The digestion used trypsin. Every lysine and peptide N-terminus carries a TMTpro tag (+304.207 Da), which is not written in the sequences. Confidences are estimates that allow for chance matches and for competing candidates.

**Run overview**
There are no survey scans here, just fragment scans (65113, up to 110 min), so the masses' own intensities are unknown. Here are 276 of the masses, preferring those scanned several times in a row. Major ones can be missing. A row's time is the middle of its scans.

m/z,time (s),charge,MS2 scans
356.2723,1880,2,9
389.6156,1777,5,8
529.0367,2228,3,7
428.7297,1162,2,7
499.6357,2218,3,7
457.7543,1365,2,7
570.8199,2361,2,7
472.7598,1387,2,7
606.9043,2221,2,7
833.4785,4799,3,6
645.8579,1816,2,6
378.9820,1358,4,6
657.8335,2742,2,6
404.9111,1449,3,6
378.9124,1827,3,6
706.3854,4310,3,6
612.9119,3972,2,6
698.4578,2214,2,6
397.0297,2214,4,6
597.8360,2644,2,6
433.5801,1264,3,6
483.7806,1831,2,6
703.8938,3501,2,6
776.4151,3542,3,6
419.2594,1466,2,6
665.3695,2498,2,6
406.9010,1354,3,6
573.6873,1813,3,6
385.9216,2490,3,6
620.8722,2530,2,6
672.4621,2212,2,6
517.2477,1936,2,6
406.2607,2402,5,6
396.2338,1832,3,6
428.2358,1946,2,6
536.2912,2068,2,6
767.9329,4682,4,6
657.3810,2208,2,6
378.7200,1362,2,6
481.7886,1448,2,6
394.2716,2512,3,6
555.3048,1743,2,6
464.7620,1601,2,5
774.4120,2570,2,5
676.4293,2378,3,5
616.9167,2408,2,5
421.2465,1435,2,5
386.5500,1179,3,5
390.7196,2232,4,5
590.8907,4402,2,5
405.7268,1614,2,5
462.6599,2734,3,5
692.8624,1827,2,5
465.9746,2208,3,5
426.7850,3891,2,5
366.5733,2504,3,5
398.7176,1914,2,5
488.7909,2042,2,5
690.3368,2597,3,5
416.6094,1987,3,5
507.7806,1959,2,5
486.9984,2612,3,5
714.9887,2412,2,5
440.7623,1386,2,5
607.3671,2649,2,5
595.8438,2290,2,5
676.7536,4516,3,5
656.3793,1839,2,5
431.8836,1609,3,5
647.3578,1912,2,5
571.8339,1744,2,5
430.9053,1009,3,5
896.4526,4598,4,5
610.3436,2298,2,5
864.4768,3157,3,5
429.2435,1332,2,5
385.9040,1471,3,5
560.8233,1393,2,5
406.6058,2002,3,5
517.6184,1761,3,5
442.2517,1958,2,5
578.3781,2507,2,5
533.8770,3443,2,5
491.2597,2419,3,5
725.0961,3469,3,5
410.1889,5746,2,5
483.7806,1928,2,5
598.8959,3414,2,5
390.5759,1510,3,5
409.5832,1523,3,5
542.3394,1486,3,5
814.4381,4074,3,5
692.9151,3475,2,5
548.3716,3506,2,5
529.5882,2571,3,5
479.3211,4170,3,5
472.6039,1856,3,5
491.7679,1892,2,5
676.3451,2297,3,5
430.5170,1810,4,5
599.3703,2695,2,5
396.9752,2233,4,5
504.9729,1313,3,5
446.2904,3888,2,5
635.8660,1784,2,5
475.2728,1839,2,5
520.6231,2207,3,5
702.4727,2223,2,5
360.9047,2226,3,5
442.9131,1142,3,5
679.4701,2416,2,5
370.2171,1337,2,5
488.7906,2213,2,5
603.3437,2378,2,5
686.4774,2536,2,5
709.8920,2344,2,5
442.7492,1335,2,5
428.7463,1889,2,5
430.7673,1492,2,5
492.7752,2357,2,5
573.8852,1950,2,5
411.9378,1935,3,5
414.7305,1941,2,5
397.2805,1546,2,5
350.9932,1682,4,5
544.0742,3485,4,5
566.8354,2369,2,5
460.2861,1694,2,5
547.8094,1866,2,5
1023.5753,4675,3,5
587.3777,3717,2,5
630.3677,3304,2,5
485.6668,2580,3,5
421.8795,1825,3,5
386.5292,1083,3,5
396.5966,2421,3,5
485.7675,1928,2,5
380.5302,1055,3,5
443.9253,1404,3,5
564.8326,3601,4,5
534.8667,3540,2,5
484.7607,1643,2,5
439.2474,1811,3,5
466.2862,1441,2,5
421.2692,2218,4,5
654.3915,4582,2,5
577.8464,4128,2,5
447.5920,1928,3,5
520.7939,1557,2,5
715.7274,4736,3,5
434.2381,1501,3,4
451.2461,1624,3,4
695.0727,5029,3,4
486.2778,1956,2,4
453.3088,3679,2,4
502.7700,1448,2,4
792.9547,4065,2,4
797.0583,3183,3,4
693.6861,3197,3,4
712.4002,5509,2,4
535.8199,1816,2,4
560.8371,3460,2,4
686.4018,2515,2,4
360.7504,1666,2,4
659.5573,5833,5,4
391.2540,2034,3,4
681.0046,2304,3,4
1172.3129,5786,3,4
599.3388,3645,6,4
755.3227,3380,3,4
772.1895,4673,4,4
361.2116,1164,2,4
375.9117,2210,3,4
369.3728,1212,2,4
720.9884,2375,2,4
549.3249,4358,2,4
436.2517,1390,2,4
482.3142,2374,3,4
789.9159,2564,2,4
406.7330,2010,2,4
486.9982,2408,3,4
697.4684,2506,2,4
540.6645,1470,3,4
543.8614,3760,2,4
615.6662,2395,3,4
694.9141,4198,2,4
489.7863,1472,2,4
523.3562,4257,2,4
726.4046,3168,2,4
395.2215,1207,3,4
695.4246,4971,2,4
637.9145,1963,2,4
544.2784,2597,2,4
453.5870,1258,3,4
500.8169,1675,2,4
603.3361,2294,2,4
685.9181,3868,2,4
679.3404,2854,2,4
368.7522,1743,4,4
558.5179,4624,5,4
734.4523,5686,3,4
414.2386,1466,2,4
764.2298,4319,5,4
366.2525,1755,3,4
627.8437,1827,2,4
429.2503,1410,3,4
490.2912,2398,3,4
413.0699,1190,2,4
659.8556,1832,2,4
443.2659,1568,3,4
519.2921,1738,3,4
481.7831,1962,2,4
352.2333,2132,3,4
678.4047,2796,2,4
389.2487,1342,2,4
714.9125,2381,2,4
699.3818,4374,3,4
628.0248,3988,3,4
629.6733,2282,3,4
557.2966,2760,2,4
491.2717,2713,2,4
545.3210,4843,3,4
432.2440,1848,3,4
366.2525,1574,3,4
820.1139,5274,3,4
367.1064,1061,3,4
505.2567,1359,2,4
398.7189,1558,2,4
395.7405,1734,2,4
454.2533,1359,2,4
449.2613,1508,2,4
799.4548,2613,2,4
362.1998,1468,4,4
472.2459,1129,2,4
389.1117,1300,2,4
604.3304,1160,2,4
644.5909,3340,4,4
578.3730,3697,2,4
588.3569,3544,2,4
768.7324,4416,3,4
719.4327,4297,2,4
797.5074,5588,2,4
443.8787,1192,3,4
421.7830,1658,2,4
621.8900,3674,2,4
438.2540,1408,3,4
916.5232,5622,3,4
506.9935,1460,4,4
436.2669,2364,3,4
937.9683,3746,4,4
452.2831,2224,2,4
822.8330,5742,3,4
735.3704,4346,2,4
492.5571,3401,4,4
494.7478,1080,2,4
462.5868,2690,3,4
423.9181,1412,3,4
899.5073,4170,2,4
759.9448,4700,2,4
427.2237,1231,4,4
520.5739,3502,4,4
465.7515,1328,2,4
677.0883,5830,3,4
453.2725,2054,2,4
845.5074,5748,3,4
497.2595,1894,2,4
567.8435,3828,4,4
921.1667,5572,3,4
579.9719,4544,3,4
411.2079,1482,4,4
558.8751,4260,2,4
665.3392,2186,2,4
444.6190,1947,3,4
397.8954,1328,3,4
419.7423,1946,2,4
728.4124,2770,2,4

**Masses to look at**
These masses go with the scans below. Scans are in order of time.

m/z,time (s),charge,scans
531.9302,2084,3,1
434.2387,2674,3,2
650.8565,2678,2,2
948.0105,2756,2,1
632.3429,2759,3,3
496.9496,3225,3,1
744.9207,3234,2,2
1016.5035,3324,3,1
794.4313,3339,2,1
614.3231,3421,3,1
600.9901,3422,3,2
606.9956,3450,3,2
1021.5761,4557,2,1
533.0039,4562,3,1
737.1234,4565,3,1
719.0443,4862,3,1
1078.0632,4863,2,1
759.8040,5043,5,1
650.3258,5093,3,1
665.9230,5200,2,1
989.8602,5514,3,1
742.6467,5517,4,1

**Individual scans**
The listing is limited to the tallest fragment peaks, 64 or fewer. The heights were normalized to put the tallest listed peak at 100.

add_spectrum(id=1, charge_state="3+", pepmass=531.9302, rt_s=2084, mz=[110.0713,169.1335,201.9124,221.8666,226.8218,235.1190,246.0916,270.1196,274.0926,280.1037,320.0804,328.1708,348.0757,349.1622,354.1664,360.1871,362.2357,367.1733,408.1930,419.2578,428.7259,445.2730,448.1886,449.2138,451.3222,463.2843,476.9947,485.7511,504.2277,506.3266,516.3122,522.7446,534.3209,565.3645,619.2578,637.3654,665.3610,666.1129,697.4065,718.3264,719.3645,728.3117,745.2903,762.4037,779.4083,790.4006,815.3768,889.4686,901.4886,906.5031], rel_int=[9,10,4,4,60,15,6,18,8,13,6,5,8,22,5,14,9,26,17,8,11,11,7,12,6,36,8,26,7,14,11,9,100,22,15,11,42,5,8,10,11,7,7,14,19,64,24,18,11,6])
Peak annotations: {"270.1196": "y3 +HGG", "367.1733": "y4 +P", "504.2277": "y5 +H", "619.2578": "y6 +D", "718.3264": "y7 +V", "815.3768": "y8 +P", "408.1930": "y8++", "362.2357": "b1 +G", "463.2843": "b2 +T", "534.3209": "b3 +A", "665.3610": "b4 +M", "779.4083": "b5 +N", "349.1622": "y4-H2O", "445.2730": "b2-H2O", "516.3122": "b3-H2O", "506.3266": "a3", "637.3654": "a4", "235.1190": "HP internal", "246.0916": "MN internal", "449.2138": "PVDH internal", "110.0713": "imm H"}
Proposed sequence: GTAMNPVDHPHGG
Estimated confidence: secure

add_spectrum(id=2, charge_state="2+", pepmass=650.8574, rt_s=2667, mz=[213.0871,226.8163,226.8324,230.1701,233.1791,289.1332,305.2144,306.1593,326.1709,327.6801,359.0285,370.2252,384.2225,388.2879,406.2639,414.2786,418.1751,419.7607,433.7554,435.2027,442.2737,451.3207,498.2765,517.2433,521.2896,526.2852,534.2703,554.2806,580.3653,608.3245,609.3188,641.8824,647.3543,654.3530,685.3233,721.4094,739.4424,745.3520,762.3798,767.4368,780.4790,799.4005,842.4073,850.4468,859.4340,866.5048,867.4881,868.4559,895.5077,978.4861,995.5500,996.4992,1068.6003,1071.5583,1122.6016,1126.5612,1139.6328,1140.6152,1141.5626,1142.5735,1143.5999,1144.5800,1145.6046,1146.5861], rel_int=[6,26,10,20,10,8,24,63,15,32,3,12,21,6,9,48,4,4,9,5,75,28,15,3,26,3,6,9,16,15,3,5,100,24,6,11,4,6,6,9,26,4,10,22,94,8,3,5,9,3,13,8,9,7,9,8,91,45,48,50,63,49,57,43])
Peak annotations: {"306.1593": "y2 +MR", "435.2027": "y3 +E", "534.2703": "y4 +V", "647.3543": "y5 +I", "762.3798": "y6 +D", "859.4340": "y7 +P", "442.2737": "b1 +H", "654.3530": "b3 +PD", "767.4368": "b4 +I", "384.2225": "b4++", "866.5048": "b5 +V", "433.7554": "b5++", "995.5500": "b6 +E", "498.2765": "b6++", "289.1332": "y2-NH3", "418.1751": "y3-NH3", "517.2433": "y4-NH3", "745.3520": "y6-NH3", "842.4073": "y7-NH3", "414.2786": "a1", "739.4424": "a4", "326.1709": "PDI internal", "554.2806": "PDIVE internal", "685.3233": "PDIVEM internal", "305.2144": "whole tag"}
Proposed sequence: HPDIVEMR
Estimated confidence: probable

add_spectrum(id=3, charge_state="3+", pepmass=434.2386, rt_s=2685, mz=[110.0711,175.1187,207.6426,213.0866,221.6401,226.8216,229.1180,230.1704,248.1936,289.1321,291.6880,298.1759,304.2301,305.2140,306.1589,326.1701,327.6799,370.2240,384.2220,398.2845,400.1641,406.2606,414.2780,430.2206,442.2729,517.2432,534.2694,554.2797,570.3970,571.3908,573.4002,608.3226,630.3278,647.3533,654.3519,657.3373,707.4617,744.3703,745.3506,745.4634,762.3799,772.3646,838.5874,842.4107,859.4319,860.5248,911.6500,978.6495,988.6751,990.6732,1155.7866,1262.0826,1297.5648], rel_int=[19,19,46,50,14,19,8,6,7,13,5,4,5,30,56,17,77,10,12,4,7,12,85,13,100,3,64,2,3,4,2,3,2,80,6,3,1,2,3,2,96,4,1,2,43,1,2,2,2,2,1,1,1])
Same neutral mass as scan 2, at another charge and at about the same time. The peaks in common include scan 2's b1, b3, b4++, y2, y4, y5, y6 and y7.
Peak annotations: {"175.1187": "y1 +R", "306.1589": "y2 +M", "534.2694": "y4 +VE", "647.3533": "y5 +I", "762.3799": "y6 +D", "859.4319": "y7 +P", "430.2206": "y7++", "442.2729": "b1 +H", "221.6401": "b1++", "654.3519": "b3 +PD", "327.6799": "b3++", "384.2220": "b4++ +I", "289.1321": "y2-NH3", "517.2432": "y4-NH3", "630.3278": "y5-NH3", "744.3703": "y6-H2O", "745.3506": "y6-NH3", "842.4107": "y7-NH3", "414.2780": "a1", "213.0866": "PD internal", "229.1180": "DI internal", "326.1701": "PDI internal", "554.2797": "PDIVE internal", "110.0711": "imm H", "305.2140": "whole tag"}
Proposed sequence: HPDIVEMR
Estimated confidence: secure

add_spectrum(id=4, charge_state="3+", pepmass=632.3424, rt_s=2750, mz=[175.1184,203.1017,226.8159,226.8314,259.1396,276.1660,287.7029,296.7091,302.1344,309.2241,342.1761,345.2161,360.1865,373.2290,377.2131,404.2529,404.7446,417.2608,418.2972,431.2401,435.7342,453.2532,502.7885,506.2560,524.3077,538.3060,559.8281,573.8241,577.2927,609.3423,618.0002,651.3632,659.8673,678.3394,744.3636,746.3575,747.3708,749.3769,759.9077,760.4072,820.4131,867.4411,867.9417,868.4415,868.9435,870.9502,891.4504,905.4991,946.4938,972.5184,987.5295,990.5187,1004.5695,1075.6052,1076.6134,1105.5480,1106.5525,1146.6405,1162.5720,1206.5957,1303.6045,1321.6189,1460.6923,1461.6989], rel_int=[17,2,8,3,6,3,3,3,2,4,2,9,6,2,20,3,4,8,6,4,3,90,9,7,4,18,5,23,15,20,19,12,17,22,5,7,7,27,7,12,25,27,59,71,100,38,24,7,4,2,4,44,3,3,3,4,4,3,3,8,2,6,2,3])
Peak annotations: {"175.1184": "y1 +R", "276.1660": "y2 +T", "377.2131": "y3 +T", "506.2560": "y4 +E", "577.2927": "y5 +A", "678.3394": "y6 +T", "749.3769": "y7 +A", "820.4131": "y8 +A", "891.4504": "y9 +A", "990.5187": "y10 +V", "1105.5480": "y11 +D", "1206.5957": "y12 +T", "1321.6189": "y13 +D", "418.2972": "b1 +I", "287.7029": "b2++ +R", "345.2161": "b3++ +D", "905.4991": "b5 +TD", "453.2532": "b5++", "1004.5695": "b6 +V", "502.7885": "b6++", "1075.6052": "b7 +A", "538.3060": "b7++", "1146.6405": "b8 +A", "573.8241": "b8++", "609.3423": "b9++ +A", "659.8673": "b10++ +T", "759.9077": "b12++ +AE", "259.1396": "y2-NH3", "360.1865": "y3-NH3", "1303.6045": "y13-H2O", "1460.6923": "y14-NH3", "203.1017": "TT internal", "302.1344": "TAE internal", "760.4072": "b12++ isotope", "1076.6134": "b7 isotope", "1106.5525": "y11 isotope", "1461.6989": "y14-NH3 isotope"}
Proposed sequence: IRDTDVAAATAETTR
Estimated confidence: secure

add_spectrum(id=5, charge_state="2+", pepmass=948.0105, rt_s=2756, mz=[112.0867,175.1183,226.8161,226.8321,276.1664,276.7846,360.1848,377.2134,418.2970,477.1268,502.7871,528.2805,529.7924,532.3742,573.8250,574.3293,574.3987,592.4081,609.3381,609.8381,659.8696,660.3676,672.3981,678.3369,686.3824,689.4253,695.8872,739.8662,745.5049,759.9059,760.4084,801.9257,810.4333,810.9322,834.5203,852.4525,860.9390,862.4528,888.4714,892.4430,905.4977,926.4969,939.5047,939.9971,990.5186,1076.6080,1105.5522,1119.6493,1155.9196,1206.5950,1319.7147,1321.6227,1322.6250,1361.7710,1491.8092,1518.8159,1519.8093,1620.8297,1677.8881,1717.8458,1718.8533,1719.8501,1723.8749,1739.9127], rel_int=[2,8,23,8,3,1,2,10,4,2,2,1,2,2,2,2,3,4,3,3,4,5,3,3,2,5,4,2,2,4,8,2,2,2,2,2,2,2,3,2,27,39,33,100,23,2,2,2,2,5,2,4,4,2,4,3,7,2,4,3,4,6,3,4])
Same neutral mass as scan 4, in a different charge state and at about the same time. Recurring here: scan 4's y1, y2, y3, y6, y10, y11, y12 and y13.
Peak annotations: {"175.1183": "y1 +R", "276.1664": "y2 +T", "377.2134": "y3 +T", "678.3369": "y6 +TAE", "990.5186": "y10", "1105.5522": "y11 +D", "1206.5950": "y12 +T", "1321.6227": "y13 +D", "418.2970": "b1 +I", "574.3987": "b2 +R", "689.4253": "b3 +D", "905.4977": "b5 +TD", "573.8250": "b8++ +VAA", "609.3381": "b9++ +A", "659.8696": "b10++ +T", "1518.8159": "b12 +AE", "759.9059": "b12++", "810.4333": "b13++ +T", "360.1848": "y3-NH3", "672.3981": "b3-NH3", "888.4714": "b5-NH3", "529.7924": "b7-NH3++", "686.3824": "b11-H2O++", "801.9257": "b13-NH3++", "939.5047": "parent-NH3++", "112.0867": "imm R-NH3", "574.3293": "b8++ isotope", "609.8381": "b9++ isotope", "660.3676": "b10++ isotope", "810.9322": "b13++ isotope", "1322.6250": "y13 isotope"}
Proposed sequence: IRDTDVAAATAETTR
Estimated confidence: secure

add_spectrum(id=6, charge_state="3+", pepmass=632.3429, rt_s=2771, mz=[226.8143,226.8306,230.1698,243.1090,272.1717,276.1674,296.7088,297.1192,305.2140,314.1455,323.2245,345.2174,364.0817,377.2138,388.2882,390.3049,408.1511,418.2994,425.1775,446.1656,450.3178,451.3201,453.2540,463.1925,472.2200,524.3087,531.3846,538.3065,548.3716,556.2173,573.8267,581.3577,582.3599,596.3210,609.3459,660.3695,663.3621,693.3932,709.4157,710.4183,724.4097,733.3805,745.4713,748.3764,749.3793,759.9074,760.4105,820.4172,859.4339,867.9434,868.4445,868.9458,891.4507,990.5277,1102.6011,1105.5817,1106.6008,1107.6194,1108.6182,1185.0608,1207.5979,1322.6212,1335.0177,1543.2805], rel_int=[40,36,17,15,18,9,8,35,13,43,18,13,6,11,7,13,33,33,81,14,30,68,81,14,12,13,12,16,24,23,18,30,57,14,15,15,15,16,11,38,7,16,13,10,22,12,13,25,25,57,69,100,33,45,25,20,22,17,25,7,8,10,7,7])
Same neutral mass as scan 5, at another charge and at about the same time. Recurring here: scan 5's b1, b8++, b9++, b12++, y2, y3 and y10.
Peak annotations: {"276.1674": "y2 +TR", "377.2138": "y3 +T", "749.3793": "y7", "820.4172": "y8 +A", "891.4507": "y9 +A", "990.5277": "y10 +V", "418.2994": "b1 +I", "345.2174": "b3++ +RD", "453.2540": "b5++ +TD", "538.3065": "b7++ +VA", "573.8267": "b8++ +A", "609.3459": "b9++ +A", "759.9074": "b12++ +TAE", "390.3049": "a1", "305.2140": "whole tag", "760.4105": "b12++ isotope"}
Proposed sequence: IRDTDVAAATAETTR
Estimated confidence: secure

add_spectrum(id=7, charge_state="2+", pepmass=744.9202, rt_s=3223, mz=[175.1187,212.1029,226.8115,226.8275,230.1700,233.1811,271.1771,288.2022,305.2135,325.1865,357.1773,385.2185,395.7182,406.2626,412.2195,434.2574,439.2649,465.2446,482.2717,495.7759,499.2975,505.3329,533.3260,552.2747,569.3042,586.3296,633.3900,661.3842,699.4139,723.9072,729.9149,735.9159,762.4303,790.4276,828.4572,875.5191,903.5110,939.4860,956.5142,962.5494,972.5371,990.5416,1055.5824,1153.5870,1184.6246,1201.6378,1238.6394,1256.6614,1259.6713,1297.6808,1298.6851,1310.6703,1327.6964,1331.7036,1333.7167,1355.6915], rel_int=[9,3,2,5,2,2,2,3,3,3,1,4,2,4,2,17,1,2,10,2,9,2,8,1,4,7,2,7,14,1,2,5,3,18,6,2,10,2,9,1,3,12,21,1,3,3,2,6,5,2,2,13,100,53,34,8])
Peak annotations: {"175.1187": "y1 +R", "288.2022": "y2 +L", "499.2975": "y4 +PN", "586.3296": "y5 +S", "699.4139": "y6 +I", "828.4572": "y7 +E", "956.5142": "y8 +Q", "1055.5824": "y9 +V", "434.2574": "b1 +E", "533.3260": "b2 +V", "661.3842": "b3 +Q", "790.4276": "b4 +E", "903.5110": "b5 +I", "990.5416": "b6 +S", "1201.6378": "b8 +PN", "271.1771": "y2-NH3", "385.2185": "y3-NH3", "482.2717": "y4-NH3", "569.3042": "y5-NH3", "939.4860": "y8-NH3", "972.5371": "b6-H2O", "406.2626": "a1", "505.3329": "a2", "633.3900": "a3", "762.4303": "a4", "875.5191": "a5", "962.5494": "a6", "735.9159": "parent-H2O++", "212.1029": "PN internal", "325.1865": "PNL internal", "357.1773": "VQE internal", "412.2195": "ISPN internal", "305.2135": "whole tag"}
Proposed sequence: EVQEISPNLR
Estimated confidence: secure

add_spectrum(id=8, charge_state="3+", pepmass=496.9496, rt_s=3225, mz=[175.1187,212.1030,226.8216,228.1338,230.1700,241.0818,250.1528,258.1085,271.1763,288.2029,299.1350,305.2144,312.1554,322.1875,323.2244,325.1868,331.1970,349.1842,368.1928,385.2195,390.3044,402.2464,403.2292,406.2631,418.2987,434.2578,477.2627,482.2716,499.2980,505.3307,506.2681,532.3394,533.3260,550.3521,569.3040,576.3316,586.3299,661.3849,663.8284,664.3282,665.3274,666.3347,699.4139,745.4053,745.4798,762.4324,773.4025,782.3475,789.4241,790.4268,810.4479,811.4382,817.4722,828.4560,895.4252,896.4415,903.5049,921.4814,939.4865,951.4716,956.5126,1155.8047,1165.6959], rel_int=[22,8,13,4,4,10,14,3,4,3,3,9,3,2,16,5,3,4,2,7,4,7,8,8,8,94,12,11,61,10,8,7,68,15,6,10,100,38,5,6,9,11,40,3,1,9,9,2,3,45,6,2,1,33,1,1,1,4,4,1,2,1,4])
Same neutral mass as scan 7, in a different charge state and at about the same time. The peaks in common include that scan's b5, y1, y2, y4, y5, y6, y7 and y8.
Peak annotations: {"175.1187": "y1 +R", "288.2029": "y2 +L", "402.2464": "y3 +N", "499.2980": "y4 +P", "250.1528": "y4++", "586.3299": "y5 +S", "699.4139": "y6 +I", "828.4560": "y7 +E", "956.5126": "y8 +Q", "434.2578": "b1 +E", "533.3260": "b2 +V", "661.3849": "b3 +Q", "790.4268": "b4 +E", "903.5049": "b5 +I", "271.1763": "y2-NH3", "385.2195": "y3-NH3", "482.2716": "y4-NH3", "569.3040": "y5-NH3", "810.4479": "y7-H2O", "939.4865": "y8-NH3", "773.4025": "b4-NH3", "406.2631": "a1", "505.3307": "a2", "762.4324": "a4", "212.1030": "PN internal", "228.1338": "VQ internal", "258.1085": "QE internal", "299.1350": "SPN internal", "325.1868": "PNL internal", "305.2144": "whole tag"}
Proposed sequence: EVQEISPNLR
Estimated confidence: secure

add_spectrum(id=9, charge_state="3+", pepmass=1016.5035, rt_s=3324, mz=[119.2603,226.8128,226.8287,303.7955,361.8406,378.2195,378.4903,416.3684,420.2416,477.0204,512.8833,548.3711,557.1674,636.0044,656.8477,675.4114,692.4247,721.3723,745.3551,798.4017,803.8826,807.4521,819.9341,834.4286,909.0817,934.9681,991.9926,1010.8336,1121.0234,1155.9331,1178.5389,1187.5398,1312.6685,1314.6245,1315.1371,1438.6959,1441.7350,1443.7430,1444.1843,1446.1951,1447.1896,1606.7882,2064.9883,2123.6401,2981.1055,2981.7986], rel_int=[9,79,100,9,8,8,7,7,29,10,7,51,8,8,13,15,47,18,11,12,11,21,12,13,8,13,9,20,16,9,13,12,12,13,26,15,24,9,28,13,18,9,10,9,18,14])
Peak annotations: {"548.3711": "y2 +PK", "692.4247": "y4 +GS", "807.4521": "y5 +N(deam)", "803.8826": "y14++", "1314.6245": "y23++", "420.2416": "b1 +D", "675.4114": "b3 +VR", "656.8477": "b9++", "1441.7350": "b10 +E", "721.3723": "b10++", "798.4017": "b12++ +PG", "1121.0234": "b19++", "1178.5389": "b20++ +N(deam)", "378.2195": "b4-NH3++", "1010.8336": "parent-NH3+++", "1315.1371": "y23++ isotope"}
Proposed sequence: DVRPPAGWEEPGASNNSGDN(deam)GSPK
Estimated confidence: probable

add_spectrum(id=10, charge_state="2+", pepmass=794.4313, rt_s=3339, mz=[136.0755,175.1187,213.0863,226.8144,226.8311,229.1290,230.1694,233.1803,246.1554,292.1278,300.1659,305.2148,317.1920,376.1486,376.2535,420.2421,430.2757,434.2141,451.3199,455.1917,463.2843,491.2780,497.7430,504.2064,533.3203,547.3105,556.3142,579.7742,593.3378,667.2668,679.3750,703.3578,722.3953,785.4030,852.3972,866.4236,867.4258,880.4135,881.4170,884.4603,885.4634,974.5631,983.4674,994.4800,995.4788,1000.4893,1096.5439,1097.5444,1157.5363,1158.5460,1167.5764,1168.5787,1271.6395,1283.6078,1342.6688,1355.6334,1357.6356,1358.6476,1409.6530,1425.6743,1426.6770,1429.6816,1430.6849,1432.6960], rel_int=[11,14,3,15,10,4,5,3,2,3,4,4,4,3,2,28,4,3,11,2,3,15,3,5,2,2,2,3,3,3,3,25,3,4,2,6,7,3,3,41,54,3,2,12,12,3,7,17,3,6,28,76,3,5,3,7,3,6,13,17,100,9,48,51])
Peak annotations: -
Proposed sequence: none found
A peptide near this m/z would explain some peaks: DAPDYQYLAAR (2+, m/z 793.91): y1 175.1187, y2 246.1554, y3 317.1920, y4 430.2757, b2 491.2780, y5 593.3378, b4 703.3578, b5 866.4236, y7 884.4603, b6 994.4800, y9 1096.5439, b7 1157.5363, y10 1167.5764

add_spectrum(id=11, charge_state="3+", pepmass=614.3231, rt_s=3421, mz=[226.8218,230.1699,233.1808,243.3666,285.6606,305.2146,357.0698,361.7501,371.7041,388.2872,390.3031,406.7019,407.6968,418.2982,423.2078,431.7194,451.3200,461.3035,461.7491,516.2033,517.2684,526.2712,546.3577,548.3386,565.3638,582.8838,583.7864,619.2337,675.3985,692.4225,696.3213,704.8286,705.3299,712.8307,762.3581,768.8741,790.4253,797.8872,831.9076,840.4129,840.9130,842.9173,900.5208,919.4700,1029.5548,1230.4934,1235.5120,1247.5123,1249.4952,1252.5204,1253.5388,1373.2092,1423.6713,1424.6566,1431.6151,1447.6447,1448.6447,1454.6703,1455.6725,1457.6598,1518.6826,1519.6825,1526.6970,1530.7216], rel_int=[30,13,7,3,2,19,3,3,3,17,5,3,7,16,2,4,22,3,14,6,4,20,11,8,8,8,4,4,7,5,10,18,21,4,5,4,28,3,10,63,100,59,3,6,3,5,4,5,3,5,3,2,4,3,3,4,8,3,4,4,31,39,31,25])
Peak annotations: {"451.3200": "y1 +K", "565.3638": "y2 +N", "900.5208": "y5 +SFT", "526.2712": "y6++ +E(na)", "583.7864": "y7++ +D", "1423.6713": "y9 +QE", "418.2982": "b1 +L", "546.3577": "b2 +Q", "675.3985": "b3 +E", "790.4253": "b4 +D", "548.3386": "y2-NH3", "517.2684": "y6-H2O++", "390.3031": "a1", "305.2146": "whole tag"}
Proposed sequence: LQEDESFTNK plus a sodium ion in place of a proton (+21.982 Da), site not determined
Estimated confidence: probable

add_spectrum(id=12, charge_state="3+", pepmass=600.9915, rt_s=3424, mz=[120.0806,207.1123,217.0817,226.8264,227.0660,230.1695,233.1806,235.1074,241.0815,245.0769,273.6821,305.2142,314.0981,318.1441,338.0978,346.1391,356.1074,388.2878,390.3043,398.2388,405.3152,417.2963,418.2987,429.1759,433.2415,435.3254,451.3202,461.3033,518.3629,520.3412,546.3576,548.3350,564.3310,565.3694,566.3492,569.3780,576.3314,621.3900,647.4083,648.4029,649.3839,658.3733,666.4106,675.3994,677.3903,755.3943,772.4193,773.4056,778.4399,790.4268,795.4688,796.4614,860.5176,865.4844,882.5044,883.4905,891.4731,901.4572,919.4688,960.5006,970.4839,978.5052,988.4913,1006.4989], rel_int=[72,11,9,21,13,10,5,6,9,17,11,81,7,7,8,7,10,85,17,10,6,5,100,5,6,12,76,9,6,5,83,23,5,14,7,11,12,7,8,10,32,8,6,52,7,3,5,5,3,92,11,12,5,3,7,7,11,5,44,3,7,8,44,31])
Compared with scan 11, the neutral mass is about 39.99 Da lighter. The peaks in common include that scan's b1, b2, b3, b4 and y1.
Peak annotations: {"451.3202": "y1 +K", "666.4106": "y3 +TN", "882.5044": "y5 +S(-h2o)F", "418.2987": "b1 +L", "546.3576": "b2 +Q", "675.3994": "b3 +E", "790.4268": "b4 +D", "919.4688": "b5 +E", "988.4913": "b6 +S(-h2o)", "548.3350": "y2-NH3", "648.4029": "y3-H2O", "649.3839": "y3-NH3", "795.4688": "y4-H2O", "398.2388": "y4-H2O++", "433.2415": "y5-NH3++", "658.3733": "b3-NH3", "772.4193": "b4-H2O", "773.4056": "b4-NH3", "901.4572": "b5-H2O", "970.4839": "b6-H2O", "390.3043": "a1", "518.3629": "a2", "647.4083": "a3", "891.4731": "a5", "960.5006": "a6", "217.0817": "ED-CO internal", "227.0660": "ED-H2O internal", "245.0769": "ED internal", "314.0981": "DES(-h2o) internal", "318.1441": "S(-h2o)FT internal", "346.1391": "ES(-h2o)F internal", "120.0806": "imm F", "305.2142": "whole tag"}
Proposed sequence: LQEDES(-h2o)FTNK
Estimated confidence: uncertain
Close rivals: LQEDESFT(-h2o)NK - outside chance
The peaks do not settle the modification site.

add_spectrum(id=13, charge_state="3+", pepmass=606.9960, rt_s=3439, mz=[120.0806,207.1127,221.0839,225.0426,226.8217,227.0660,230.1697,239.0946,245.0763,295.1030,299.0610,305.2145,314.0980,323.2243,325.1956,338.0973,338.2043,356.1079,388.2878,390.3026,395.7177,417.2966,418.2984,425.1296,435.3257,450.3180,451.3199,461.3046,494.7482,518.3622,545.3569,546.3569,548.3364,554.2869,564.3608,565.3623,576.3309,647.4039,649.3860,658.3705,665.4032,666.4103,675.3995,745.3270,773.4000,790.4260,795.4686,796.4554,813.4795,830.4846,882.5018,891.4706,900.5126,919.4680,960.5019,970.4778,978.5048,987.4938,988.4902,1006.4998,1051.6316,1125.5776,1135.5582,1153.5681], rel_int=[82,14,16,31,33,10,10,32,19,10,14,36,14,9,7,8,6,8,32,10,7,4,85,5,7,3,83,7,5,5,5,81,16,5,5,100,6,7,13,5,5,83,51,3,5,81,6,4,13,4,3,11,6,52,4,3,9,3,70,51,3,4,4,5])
Against scan 11, this peptide measures about 21.98 Da lighter. Recurring here: that scan's b1, b2, b3, b4, y1, y2 and y5.
Peak annotations: {"451.3199": "y1 +K", "565.3623": "y2 +N", "666.4103": "y3 +T", "813.4795": "y4 +F", "900.5126": "y5 +S", "418.2984": "b1 +L", "546.3569": "b2 +Q", "675.3995": "b3 +E", "790.4260": "b4 +D", "919.4680": "b5 +E", "1006.4998": "b6 +S", "1153.5681": "b7 +F", "548.3364": "y2-NH3", "649.3860": "y3-NH3", "325.1956": "y3-NH3++", "795.4686": "y4-H2O", "796.4554": "y4-NH3", "882.5018": "y5-H2O", "658.3705": "b3-NH3", "773.4000": "b4-NH3", "988.4902": "b6-H2O", "1135.5582": "b7-H2O", "390.3026": "a1", "518.3622": "a2", "647.4039": "a3", "891.4706": "a5", "978.5048": "a6", "1125.5776": "a7", "227.0660": "ED-H2O internal", "245.0763": "ED internal", "120.0806": "imm F", "305.2145": "whole tag"}
Proposed sequence: LQEDESFTNK
Estimated confidence: secure

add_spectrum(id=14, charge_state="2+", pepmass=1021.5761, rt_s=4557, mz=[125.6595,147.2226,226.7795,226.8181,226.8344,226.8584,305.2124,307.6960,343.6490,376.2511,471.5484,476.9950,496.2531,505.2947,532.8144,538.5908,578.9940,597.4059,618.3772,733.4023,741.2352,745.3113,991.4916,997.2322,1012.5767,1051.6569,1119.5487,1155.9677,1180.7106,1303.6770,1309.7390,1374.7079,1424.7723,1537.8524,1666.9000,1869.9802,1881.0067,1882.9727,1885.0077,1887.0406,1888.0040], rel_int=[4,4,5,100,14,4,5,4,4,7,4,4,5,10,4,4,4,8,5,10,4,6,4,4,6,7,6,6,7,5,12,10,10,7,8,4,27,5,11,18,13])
Peak annotations: {"597.4059": "y5", "1051.6569": "y10", "1180.7106": "y11 +E", "1309.7390": "y12 +E", "1424.7723": "y13 +D", "1537.8524": "y14 +I", "1666.9000": "y15 +E", "376.2511": "b1 +A", "505.2947": "b2 +E", "618.3772": "b3 +I", "733.4023": "b4 +D", "991.4916": "b6 +EE", "1119.5487": "b7 +Q", "1303.6770": "b9 +LA", "1374.7079": "b10 +A", "1012.5767": "parent-H2O++", "305.2124": "whole tag"}
Proposed sequence: AEIDEEQLAAAPVIIR
Estimated confidence: secure

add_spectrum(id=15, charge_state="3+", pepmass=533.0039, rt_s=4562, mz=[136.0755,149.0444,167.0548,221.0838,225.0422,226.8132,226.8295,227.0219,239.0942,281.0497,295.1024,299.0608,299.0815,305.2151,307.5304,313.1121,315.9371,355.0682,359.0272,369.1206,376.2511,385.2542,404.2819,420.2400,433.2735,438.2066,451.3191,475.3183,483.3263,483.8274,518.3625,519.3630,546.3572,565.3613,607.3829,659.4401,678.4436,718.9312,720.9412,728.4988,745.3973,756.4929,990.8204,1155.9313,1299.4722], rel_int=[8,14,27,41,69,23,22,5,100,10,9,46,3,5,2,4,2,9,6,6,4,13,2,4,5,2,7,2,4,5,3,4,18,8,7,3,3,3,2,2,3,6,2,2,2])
Peak annotations: {"451.3191": "y1 +K", "565.3613": "y2 +N", "678.4436": "y3 +L", "376.2511": "b1 +A", "433.2735": "b2 +G", "546.3572": "b3 +I", "756.4929": "b5 +PL", "518.3625": "a3", "728.4988": "a5", "136.0755": "imm Y", "305.2151": "whole tag"}
Proposed sequence: AGIPLYLNK
Estimated confidence: probable

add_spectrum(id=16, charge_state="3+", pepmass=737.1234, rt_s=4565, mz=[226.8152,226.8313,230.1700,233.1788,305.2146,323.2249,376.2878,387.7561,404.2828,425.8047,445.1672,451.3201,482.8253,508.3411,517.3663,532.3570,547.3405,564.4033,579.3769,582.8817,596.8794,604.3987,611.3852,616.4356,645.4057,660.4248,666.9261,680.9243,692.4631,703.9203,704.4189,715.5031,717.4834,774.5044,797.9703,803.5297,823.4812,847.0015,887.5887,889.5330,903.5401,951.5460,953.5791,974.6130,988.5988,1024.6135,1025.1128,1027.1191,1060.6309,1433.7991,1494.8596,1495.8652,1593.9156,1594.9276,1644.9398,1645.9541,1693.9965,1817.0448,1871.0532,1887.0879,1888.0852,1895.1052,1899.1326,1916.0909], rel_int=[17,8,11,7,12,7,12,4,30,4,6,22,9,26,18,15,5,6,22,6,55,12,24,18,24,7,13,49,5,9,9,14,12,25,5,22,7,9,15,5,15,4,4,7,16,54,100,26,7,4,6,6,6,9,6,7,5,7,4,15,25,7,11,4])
Peak annotations: {"451.3201": "y1 +K", "564.4033": "y2 +I", "803.5297": "y5 +PAA", "611.3852": "y8++ +VYR", "704.4189": "y10++ +AD", "1494.8596": "y11 +S", "1593.9156": "y12 +V", "847.0015": "y13++ +V", "903.5401": "y14++ +L", "404.2828": "b1 +V", "517.3663": "b2 +L", "616.4356": "b3 +V", "715.5031": "b4 +V", "988.5988": "b7 +SAD", "703.9203": "b10++ +VYR", "1645.9541": "b13 +PAA", "823.4812": "b13++", "376.2878": "a1", "305.2146": "whole tag", "1495.8652": "y11 isotope", "1594.9276": "y12 isotope"}
Proposed sequence: VLVVSADVYRPAAIK
Estimated confidence: secure
Probable second peptide in the scan: SLVLGISGGQDSTLAGK (3+, m/z 737.77): y2 508.3411, y3 579.3769, b3 604.3987, y4 692.4631, b4 717.4834, b5 774.5044, b6 887.5887, b7 974.6130

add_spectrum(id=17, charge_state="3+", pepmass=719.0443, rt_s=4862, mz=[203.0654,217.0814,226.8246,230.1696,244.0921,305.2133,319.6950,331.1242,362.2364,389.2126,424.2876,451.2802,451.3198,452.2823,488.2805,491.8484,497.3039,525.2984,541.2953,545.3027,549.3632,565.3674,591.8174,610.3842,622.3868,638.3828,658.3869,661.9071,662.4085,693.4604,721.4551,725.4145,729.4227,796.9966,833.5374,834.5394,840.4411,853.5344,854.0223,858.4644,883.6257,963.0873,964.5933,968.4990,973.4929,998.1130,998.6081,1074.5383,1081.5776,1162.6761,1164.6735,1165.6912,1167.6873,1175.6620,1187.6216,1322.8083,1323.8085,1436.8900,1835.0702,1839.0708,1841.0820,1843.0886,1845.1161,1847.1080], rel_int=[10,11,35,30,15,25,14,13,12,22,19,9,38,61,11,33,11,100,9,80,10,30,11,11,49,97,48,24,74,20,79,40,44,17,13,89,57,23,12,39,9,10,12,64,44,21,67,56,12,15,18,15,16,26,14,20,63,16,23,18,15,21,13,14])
Peak annotations: {"389.2126": "y3 +VDR", "488.2805": "y4 +V", "545.3027": "y5 +G", "658.3869": "y6 +I", "729.4227": "y7 +A", "858.4644": "y8 +E", "973.4929": "y9 +D", "1074.5383": "y10 +T", "1187.6216": "y11 +L", "362.2364": "b1 +G", "525.2984": "b2 +Y", "638.3828": "b3 +I", "725.4145": "b4 +S", "840.4411": "b5 +D", "968.4990": "b6 +Q", "1081.5776": "b7 +L", "497.3039": "a2", "610.3842": "a3", "331.1242": "SDQ internal", "305.2133": "whole tag"}
Proposed sequence: GYISDQLTDEAIGVVDR
Estimated confidence: secure
Probable second peptide in the scan: FLGVLPEDVKK (3+, m/z 719.79): y1 451.3198, b2 565.3674, b3 622.3868, b4 721.4551, b5 834.5394, y2 883.6257, b8 1175.6620, y6 1323.8085, y7 1436.8900

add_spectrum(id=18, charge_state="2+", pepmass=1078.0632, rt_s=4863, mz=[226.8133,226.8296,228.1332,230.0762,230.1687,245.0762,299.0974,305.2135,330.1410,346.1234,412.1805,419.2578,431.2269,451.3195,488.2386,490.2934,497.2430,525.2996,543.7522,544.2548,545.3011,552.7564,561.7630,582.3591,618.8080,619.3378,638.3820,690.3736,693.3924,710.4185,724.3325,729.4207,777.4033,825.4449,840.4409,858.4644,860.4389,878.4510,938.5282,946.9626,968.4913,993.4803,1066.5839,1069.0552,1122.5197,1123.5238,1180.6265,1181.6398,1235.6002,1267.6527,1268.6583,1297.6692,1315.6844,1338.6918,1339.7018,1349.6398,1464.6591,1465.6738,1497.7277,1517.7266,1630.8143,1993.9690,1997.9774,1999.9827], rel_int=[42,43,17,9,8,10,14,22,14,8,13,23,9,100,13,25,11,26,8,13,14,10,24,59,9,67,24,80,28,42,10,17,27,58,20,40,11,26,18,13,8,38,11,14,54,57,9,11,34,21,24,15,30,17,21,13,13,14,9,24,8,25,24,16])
The same neutral mass as scan 17, in a different charge state and at about the same time. Shared peaks include that scan's b2, b3, b5, b6, y5, y7 and y8.
Peak annotations: {"545.3011": "y5", "729.4207": "y7 +AI", "858.4644": "y8 +E", "1315.6844": "y12", "1517.7266": "y14 +SD", "1630.8143": "y15 +I", "525.2996": "b2 +GY", "638.3820": "b3 +I", "840.4409": "b5 +SD", "968.4913": "b6 +Q", "1297.6692": "b9 +LTD", "1497.7277": "b11 +EA", "1069.0552": "parent-H2O++", "305.2135": "whole tag"}
Proposed sequence: GYISDQLTDEAIGVVDR
Estimated confidence: secure
Probable second peptide in the scan: NAEASTDELNDSLNLASNQLDQMK (3+, m/z 1077.21): y1 451.3195, b2 490.2934, y2 582.3591, b3 619.3378, b4 690.3736, y3 710.4185, b5 777.4033, y4 825.4449, b6 878.4510, y5 938.5282, b7 993.4803, y6 1066.5839, b8 1122.5197, y7 1180.6265, b9 1235.6002, y8 1267.6527, y9 1338.6918, b10 1349.6398

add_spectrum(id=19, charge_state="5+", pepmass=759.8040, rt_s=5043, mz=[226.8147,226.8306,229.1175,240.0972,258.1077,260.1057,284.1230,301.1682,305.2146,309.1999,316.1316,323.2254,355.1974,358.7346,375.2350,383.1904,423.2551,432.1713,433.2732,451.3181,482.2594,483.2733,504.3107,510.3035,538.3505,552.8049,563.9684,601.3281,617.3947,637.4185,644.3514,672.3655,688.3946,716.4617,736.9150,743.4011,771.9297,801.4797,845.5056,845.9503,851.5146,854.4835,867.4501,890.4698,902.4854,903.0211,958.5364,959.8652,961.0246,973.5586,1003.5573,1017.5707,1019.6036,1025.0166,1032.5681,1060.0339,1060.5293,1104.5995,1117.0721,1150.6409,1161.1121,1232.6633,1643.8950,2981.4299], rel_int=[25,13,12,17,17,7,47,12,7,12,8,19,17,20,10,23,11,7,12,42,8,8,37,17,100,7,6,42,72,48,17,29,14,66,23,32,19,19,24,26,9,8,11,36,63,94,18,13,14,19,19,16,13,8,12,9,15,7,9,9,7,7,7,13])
Peak annotations: {"451.3181": "y1 +K", "538.3505": "y2 +S", "637.4185": "y3 +V", "851.5146": "y5 +DV", "1019.6036": "y7 +PA", "510.3035": "y7++", "867.4501": "b5", "1150.6409": "b8 +VAL", "644.3514": "b9++ +H", "771.9297": "b12++ +IAA", "1060.0339": "b17++", "284.1230": "PAD internal", "316.1316": "PM(ox)A internal", "383.1904": "PADV internal", "432.1713": "SSEQ internal", "482.2594": "PADVV internal", "305.2146": "whole tag", "1060.5293": "b17++ isotope"}
Proposed sequence: TFAQDVALHIAAM(ox)NPM(ox)AISSEQIPADVVSK
Estimated confidence: probable

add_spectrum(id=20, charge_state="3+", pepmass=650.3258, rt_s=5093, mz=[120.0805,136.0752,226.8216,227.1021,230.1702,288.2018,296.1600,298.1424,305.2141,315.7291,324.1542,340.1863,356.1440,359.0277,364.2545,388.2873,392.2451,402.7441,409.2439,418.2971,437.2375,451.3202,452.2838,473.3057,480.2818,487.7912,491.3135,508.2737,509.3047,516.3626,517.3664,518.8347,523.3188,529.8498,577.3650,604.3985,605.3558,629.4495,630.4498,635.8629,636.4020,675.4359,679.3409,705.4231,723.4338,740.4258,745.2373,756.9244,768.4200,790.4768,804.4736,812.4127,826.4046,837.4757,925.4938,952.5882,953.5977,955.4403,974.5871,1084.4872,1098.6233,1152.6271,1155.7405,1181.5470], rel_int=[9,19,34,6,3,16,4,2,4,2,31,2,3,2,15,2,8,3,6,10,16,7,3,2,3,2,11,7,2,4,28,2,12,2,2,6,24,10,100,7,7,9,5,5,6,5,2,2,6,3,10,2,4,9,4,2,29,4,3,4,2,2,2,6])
Peak annotations: {"288.2018": "y2 +IR", "679.3409": "y5 +FED", "826.4046": "y6 +F", "955.4403": "y7 +E", "1084.4872": "y8 +E", "1181.5470": "y9 +P", "392.2451": "b1 +S", "491.3135": "b2 +V", "605.3558": "b3 +N", "768.4200": "b4 +Y", "473.3057": "b2-H2O", "364.2545": "a1", "577.3650": "a3", "740.4258": "a4", "356.1440": "PEE internal", "120.0805": "imm F", "136.0752": "imm Y", "305.2141": "whole tag"}
Proposed sequence: SVNYPEEFFEDIR
Estimated confidence: secure

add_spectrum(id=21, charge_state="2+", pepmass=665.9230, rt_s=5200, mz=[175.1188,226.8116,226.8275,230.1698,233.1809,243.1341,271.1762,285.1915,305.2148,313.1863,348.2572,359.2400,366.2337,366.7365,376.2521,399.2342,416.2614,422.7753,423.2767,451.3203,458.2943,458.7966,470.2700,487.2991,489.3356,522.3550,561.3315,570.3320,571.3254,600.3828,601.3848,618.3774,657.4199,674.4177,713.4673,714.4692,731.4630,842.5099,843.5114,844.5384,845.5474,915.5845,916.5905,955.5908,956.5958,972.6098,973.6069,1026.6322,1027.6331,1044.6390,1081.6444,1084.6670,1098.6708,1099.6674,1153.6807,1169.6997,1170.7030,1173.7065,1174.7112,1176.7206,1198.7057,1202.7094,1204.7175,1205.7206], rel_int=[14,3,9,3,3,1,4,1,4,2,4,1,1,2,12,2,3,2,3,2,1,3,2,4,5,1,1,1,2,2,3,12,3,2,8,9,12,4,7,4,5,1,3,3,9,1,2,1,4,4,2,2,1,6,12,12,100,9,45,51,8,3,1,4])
Peak annotations: {"175.1188": "y1 +R", "359.2400": "y3 +AL", "416.2614": "y4 +G", "487.2991": "y5 +A", "600.3828": "y6 +I", "713.4673": "y7 +I", "842.5099": "y8 +E", "955.5908": "y9 +I", "376.2521": "b1 +A", "489.3356": "b2 +I", "618.3774": "b3 +E", "731.4630": "b4 +I", "844.5384": "b5 +I", "915.5845": "b6 +A", "972.6098": "b7 +G", "271.1762": "y2-NH3", "399.2342": "y4-NH3", "470.2700": "y5-NH3", "348.2572": "a1", "313.1863": "IAGA internal", "305.2148": "whole tag"}
Proposed sequence: AIEIIAGALR
Estimated confidence: secure

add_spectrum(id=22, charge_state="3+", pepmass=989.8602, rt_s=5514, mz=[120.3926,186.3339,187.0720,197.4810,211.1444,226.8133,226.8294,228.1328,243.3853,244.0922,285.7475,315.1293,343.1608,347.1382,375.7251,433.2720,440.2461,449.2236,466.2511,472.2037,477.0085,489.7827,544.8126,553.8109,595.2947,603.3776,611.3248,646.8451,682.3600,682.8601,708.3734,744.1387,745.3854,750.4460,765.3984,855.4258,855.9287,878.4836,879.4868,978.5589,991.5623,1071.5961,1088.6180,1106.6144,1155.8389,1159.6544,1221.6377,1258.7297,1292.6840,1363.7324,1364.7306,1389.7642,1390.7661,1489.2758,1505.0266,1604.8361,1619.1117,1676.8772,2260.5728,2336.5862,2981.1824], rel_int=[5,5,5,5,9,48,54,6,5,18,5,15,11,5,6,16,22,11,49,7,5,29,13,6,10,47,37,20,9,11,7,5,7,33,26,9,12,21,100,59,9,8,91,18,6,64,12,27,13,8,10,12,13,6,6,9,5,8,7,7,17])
Peak annotations: {"466.2511": "y4", "595.2947": "y5 +E", "708.3734": "y6 +I", "765.3984": "y7 +G", "878.4836": "y8 +L", "991.5623": "y9 +L", "1088.6180": "y10 +P", "544.8126": "y10++", "1159.6544": "y11 +A", "1258.7297": "y12 +V", "1389.7642": "y13 +M", "433.2720": "b1 +Q", "603.3776": "b3 +GL", "750.4460": "b4 +F", "879.4868": "b5 +E", "978.5589": "b6 +V", "1106.6144": "b7 +Q", "1221.6377": "b8 +D", "1292.6840": "b9 +A", "449.2236": "y4-NH3", "1071.5961": "y10-NH3", "187.0720": "DA internal", "211.1444": "PL internal", "228.1328": "VQ internal", "244.0922": "QD internal", "315.1293": "QDA internal", "343.1608": "VQD internal", "347.1382": "SQM internal", "472.2037": "EVQD internal", "1390.7661": "y13 isotope"}
Proposed sequence: QGLFEVQDAASQMVAPLLGIEPGHR
Estimated confidence: secure

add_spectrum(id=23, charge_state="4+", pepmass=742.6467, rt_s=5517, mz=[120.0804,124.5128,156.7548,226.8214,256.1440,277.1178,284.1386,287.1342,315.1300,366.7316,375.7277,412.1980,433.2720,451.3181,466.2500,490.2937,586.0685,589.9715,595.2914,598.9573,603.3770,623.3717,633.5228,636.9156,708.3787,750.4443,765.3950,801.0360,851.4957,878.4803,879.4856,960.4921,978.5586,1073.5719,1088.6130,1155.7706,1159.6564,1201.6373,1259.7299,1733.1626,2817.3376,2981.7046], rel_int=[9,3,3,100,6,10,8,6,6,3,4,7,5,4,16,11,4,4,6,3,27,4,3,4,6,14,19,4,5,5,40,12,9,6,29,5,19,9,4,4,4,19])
Same neutral mass as scan 22, in a different charge state and at about the same time. Shared peaks include that scan's b6, y4, y5, y6, y7, y8, y10 and y11.
Peak annotations: {"466.2500": "y4", "595.2914": "y5 +E", "708.3787": "y6 +I", "765.3950": "y7 +G", "878.4803": "y8 +L", "1088.6130": "y10 +PL", "1159.6564": "y11 +A", "433.2720": "b1 +Q", "490.2937": "b2 +G", "603.3770": "b3 +L", "750.4443": "b4 +F", "879.4856": "b5 +E", "978.5586": "b6 +V", "851.4957": "a5", "277.1178": "FE internal", "287.1342": "ASQ internal", "315.1300": "QDA internal", "623.3717": "PLLGIE internal", "120.0804": "imm F"}
Proposed sequence: QGLFEVQDAASQMVAPLLGIEPGHR
Estimated confidence: secure

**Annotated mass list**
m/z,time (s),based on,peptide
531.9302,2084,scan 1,GTAMNPVDHPHGG
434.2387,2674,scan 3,HPDIVEMR
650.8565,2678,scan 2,HPDIVEMR
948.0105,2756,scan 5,IRDTDVAAATAETTR
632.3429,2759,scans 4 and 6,IRDTDVAAATAETTR
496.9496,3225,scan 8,EVQEISPNLR
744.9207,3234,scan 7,EVQEISPNLR
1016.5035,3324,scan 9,DVRPPAGWEEPGASNNSGDN(deam)GSPK
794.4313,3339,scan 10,no label
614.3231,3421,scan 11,LQEDESFTNK with a sodium ion in place of a proton (+21.982 Da); the site is not settled
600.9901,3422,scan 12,LQEDES(-h2o)FTNK (uncertain)
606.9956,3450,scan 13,LQEDESFTNK
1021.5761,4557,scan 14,AEIDEEQLAAAPVIIR
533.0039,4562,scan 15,AGIPLYLNK
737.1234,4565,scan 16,VLVVSADVYRPAAIK
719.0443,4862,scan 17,GYISDQLTDEAIGVVDR
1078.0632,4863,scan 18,GYISDQLTDEAIGVVDR
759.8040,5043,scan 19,TFAQDVALHIAAM(ox)NPM(ox)AISSEQIPADVVSK
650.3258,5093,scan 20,SVNYPEEFFEDIR
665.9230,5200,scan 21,AIEIIAGALR
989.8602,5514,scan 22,QGLFEVQDAASQMVAPLLGIEPGHR
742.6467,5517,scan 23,QGLFEVQDAASQMVAPLLGIEPGHR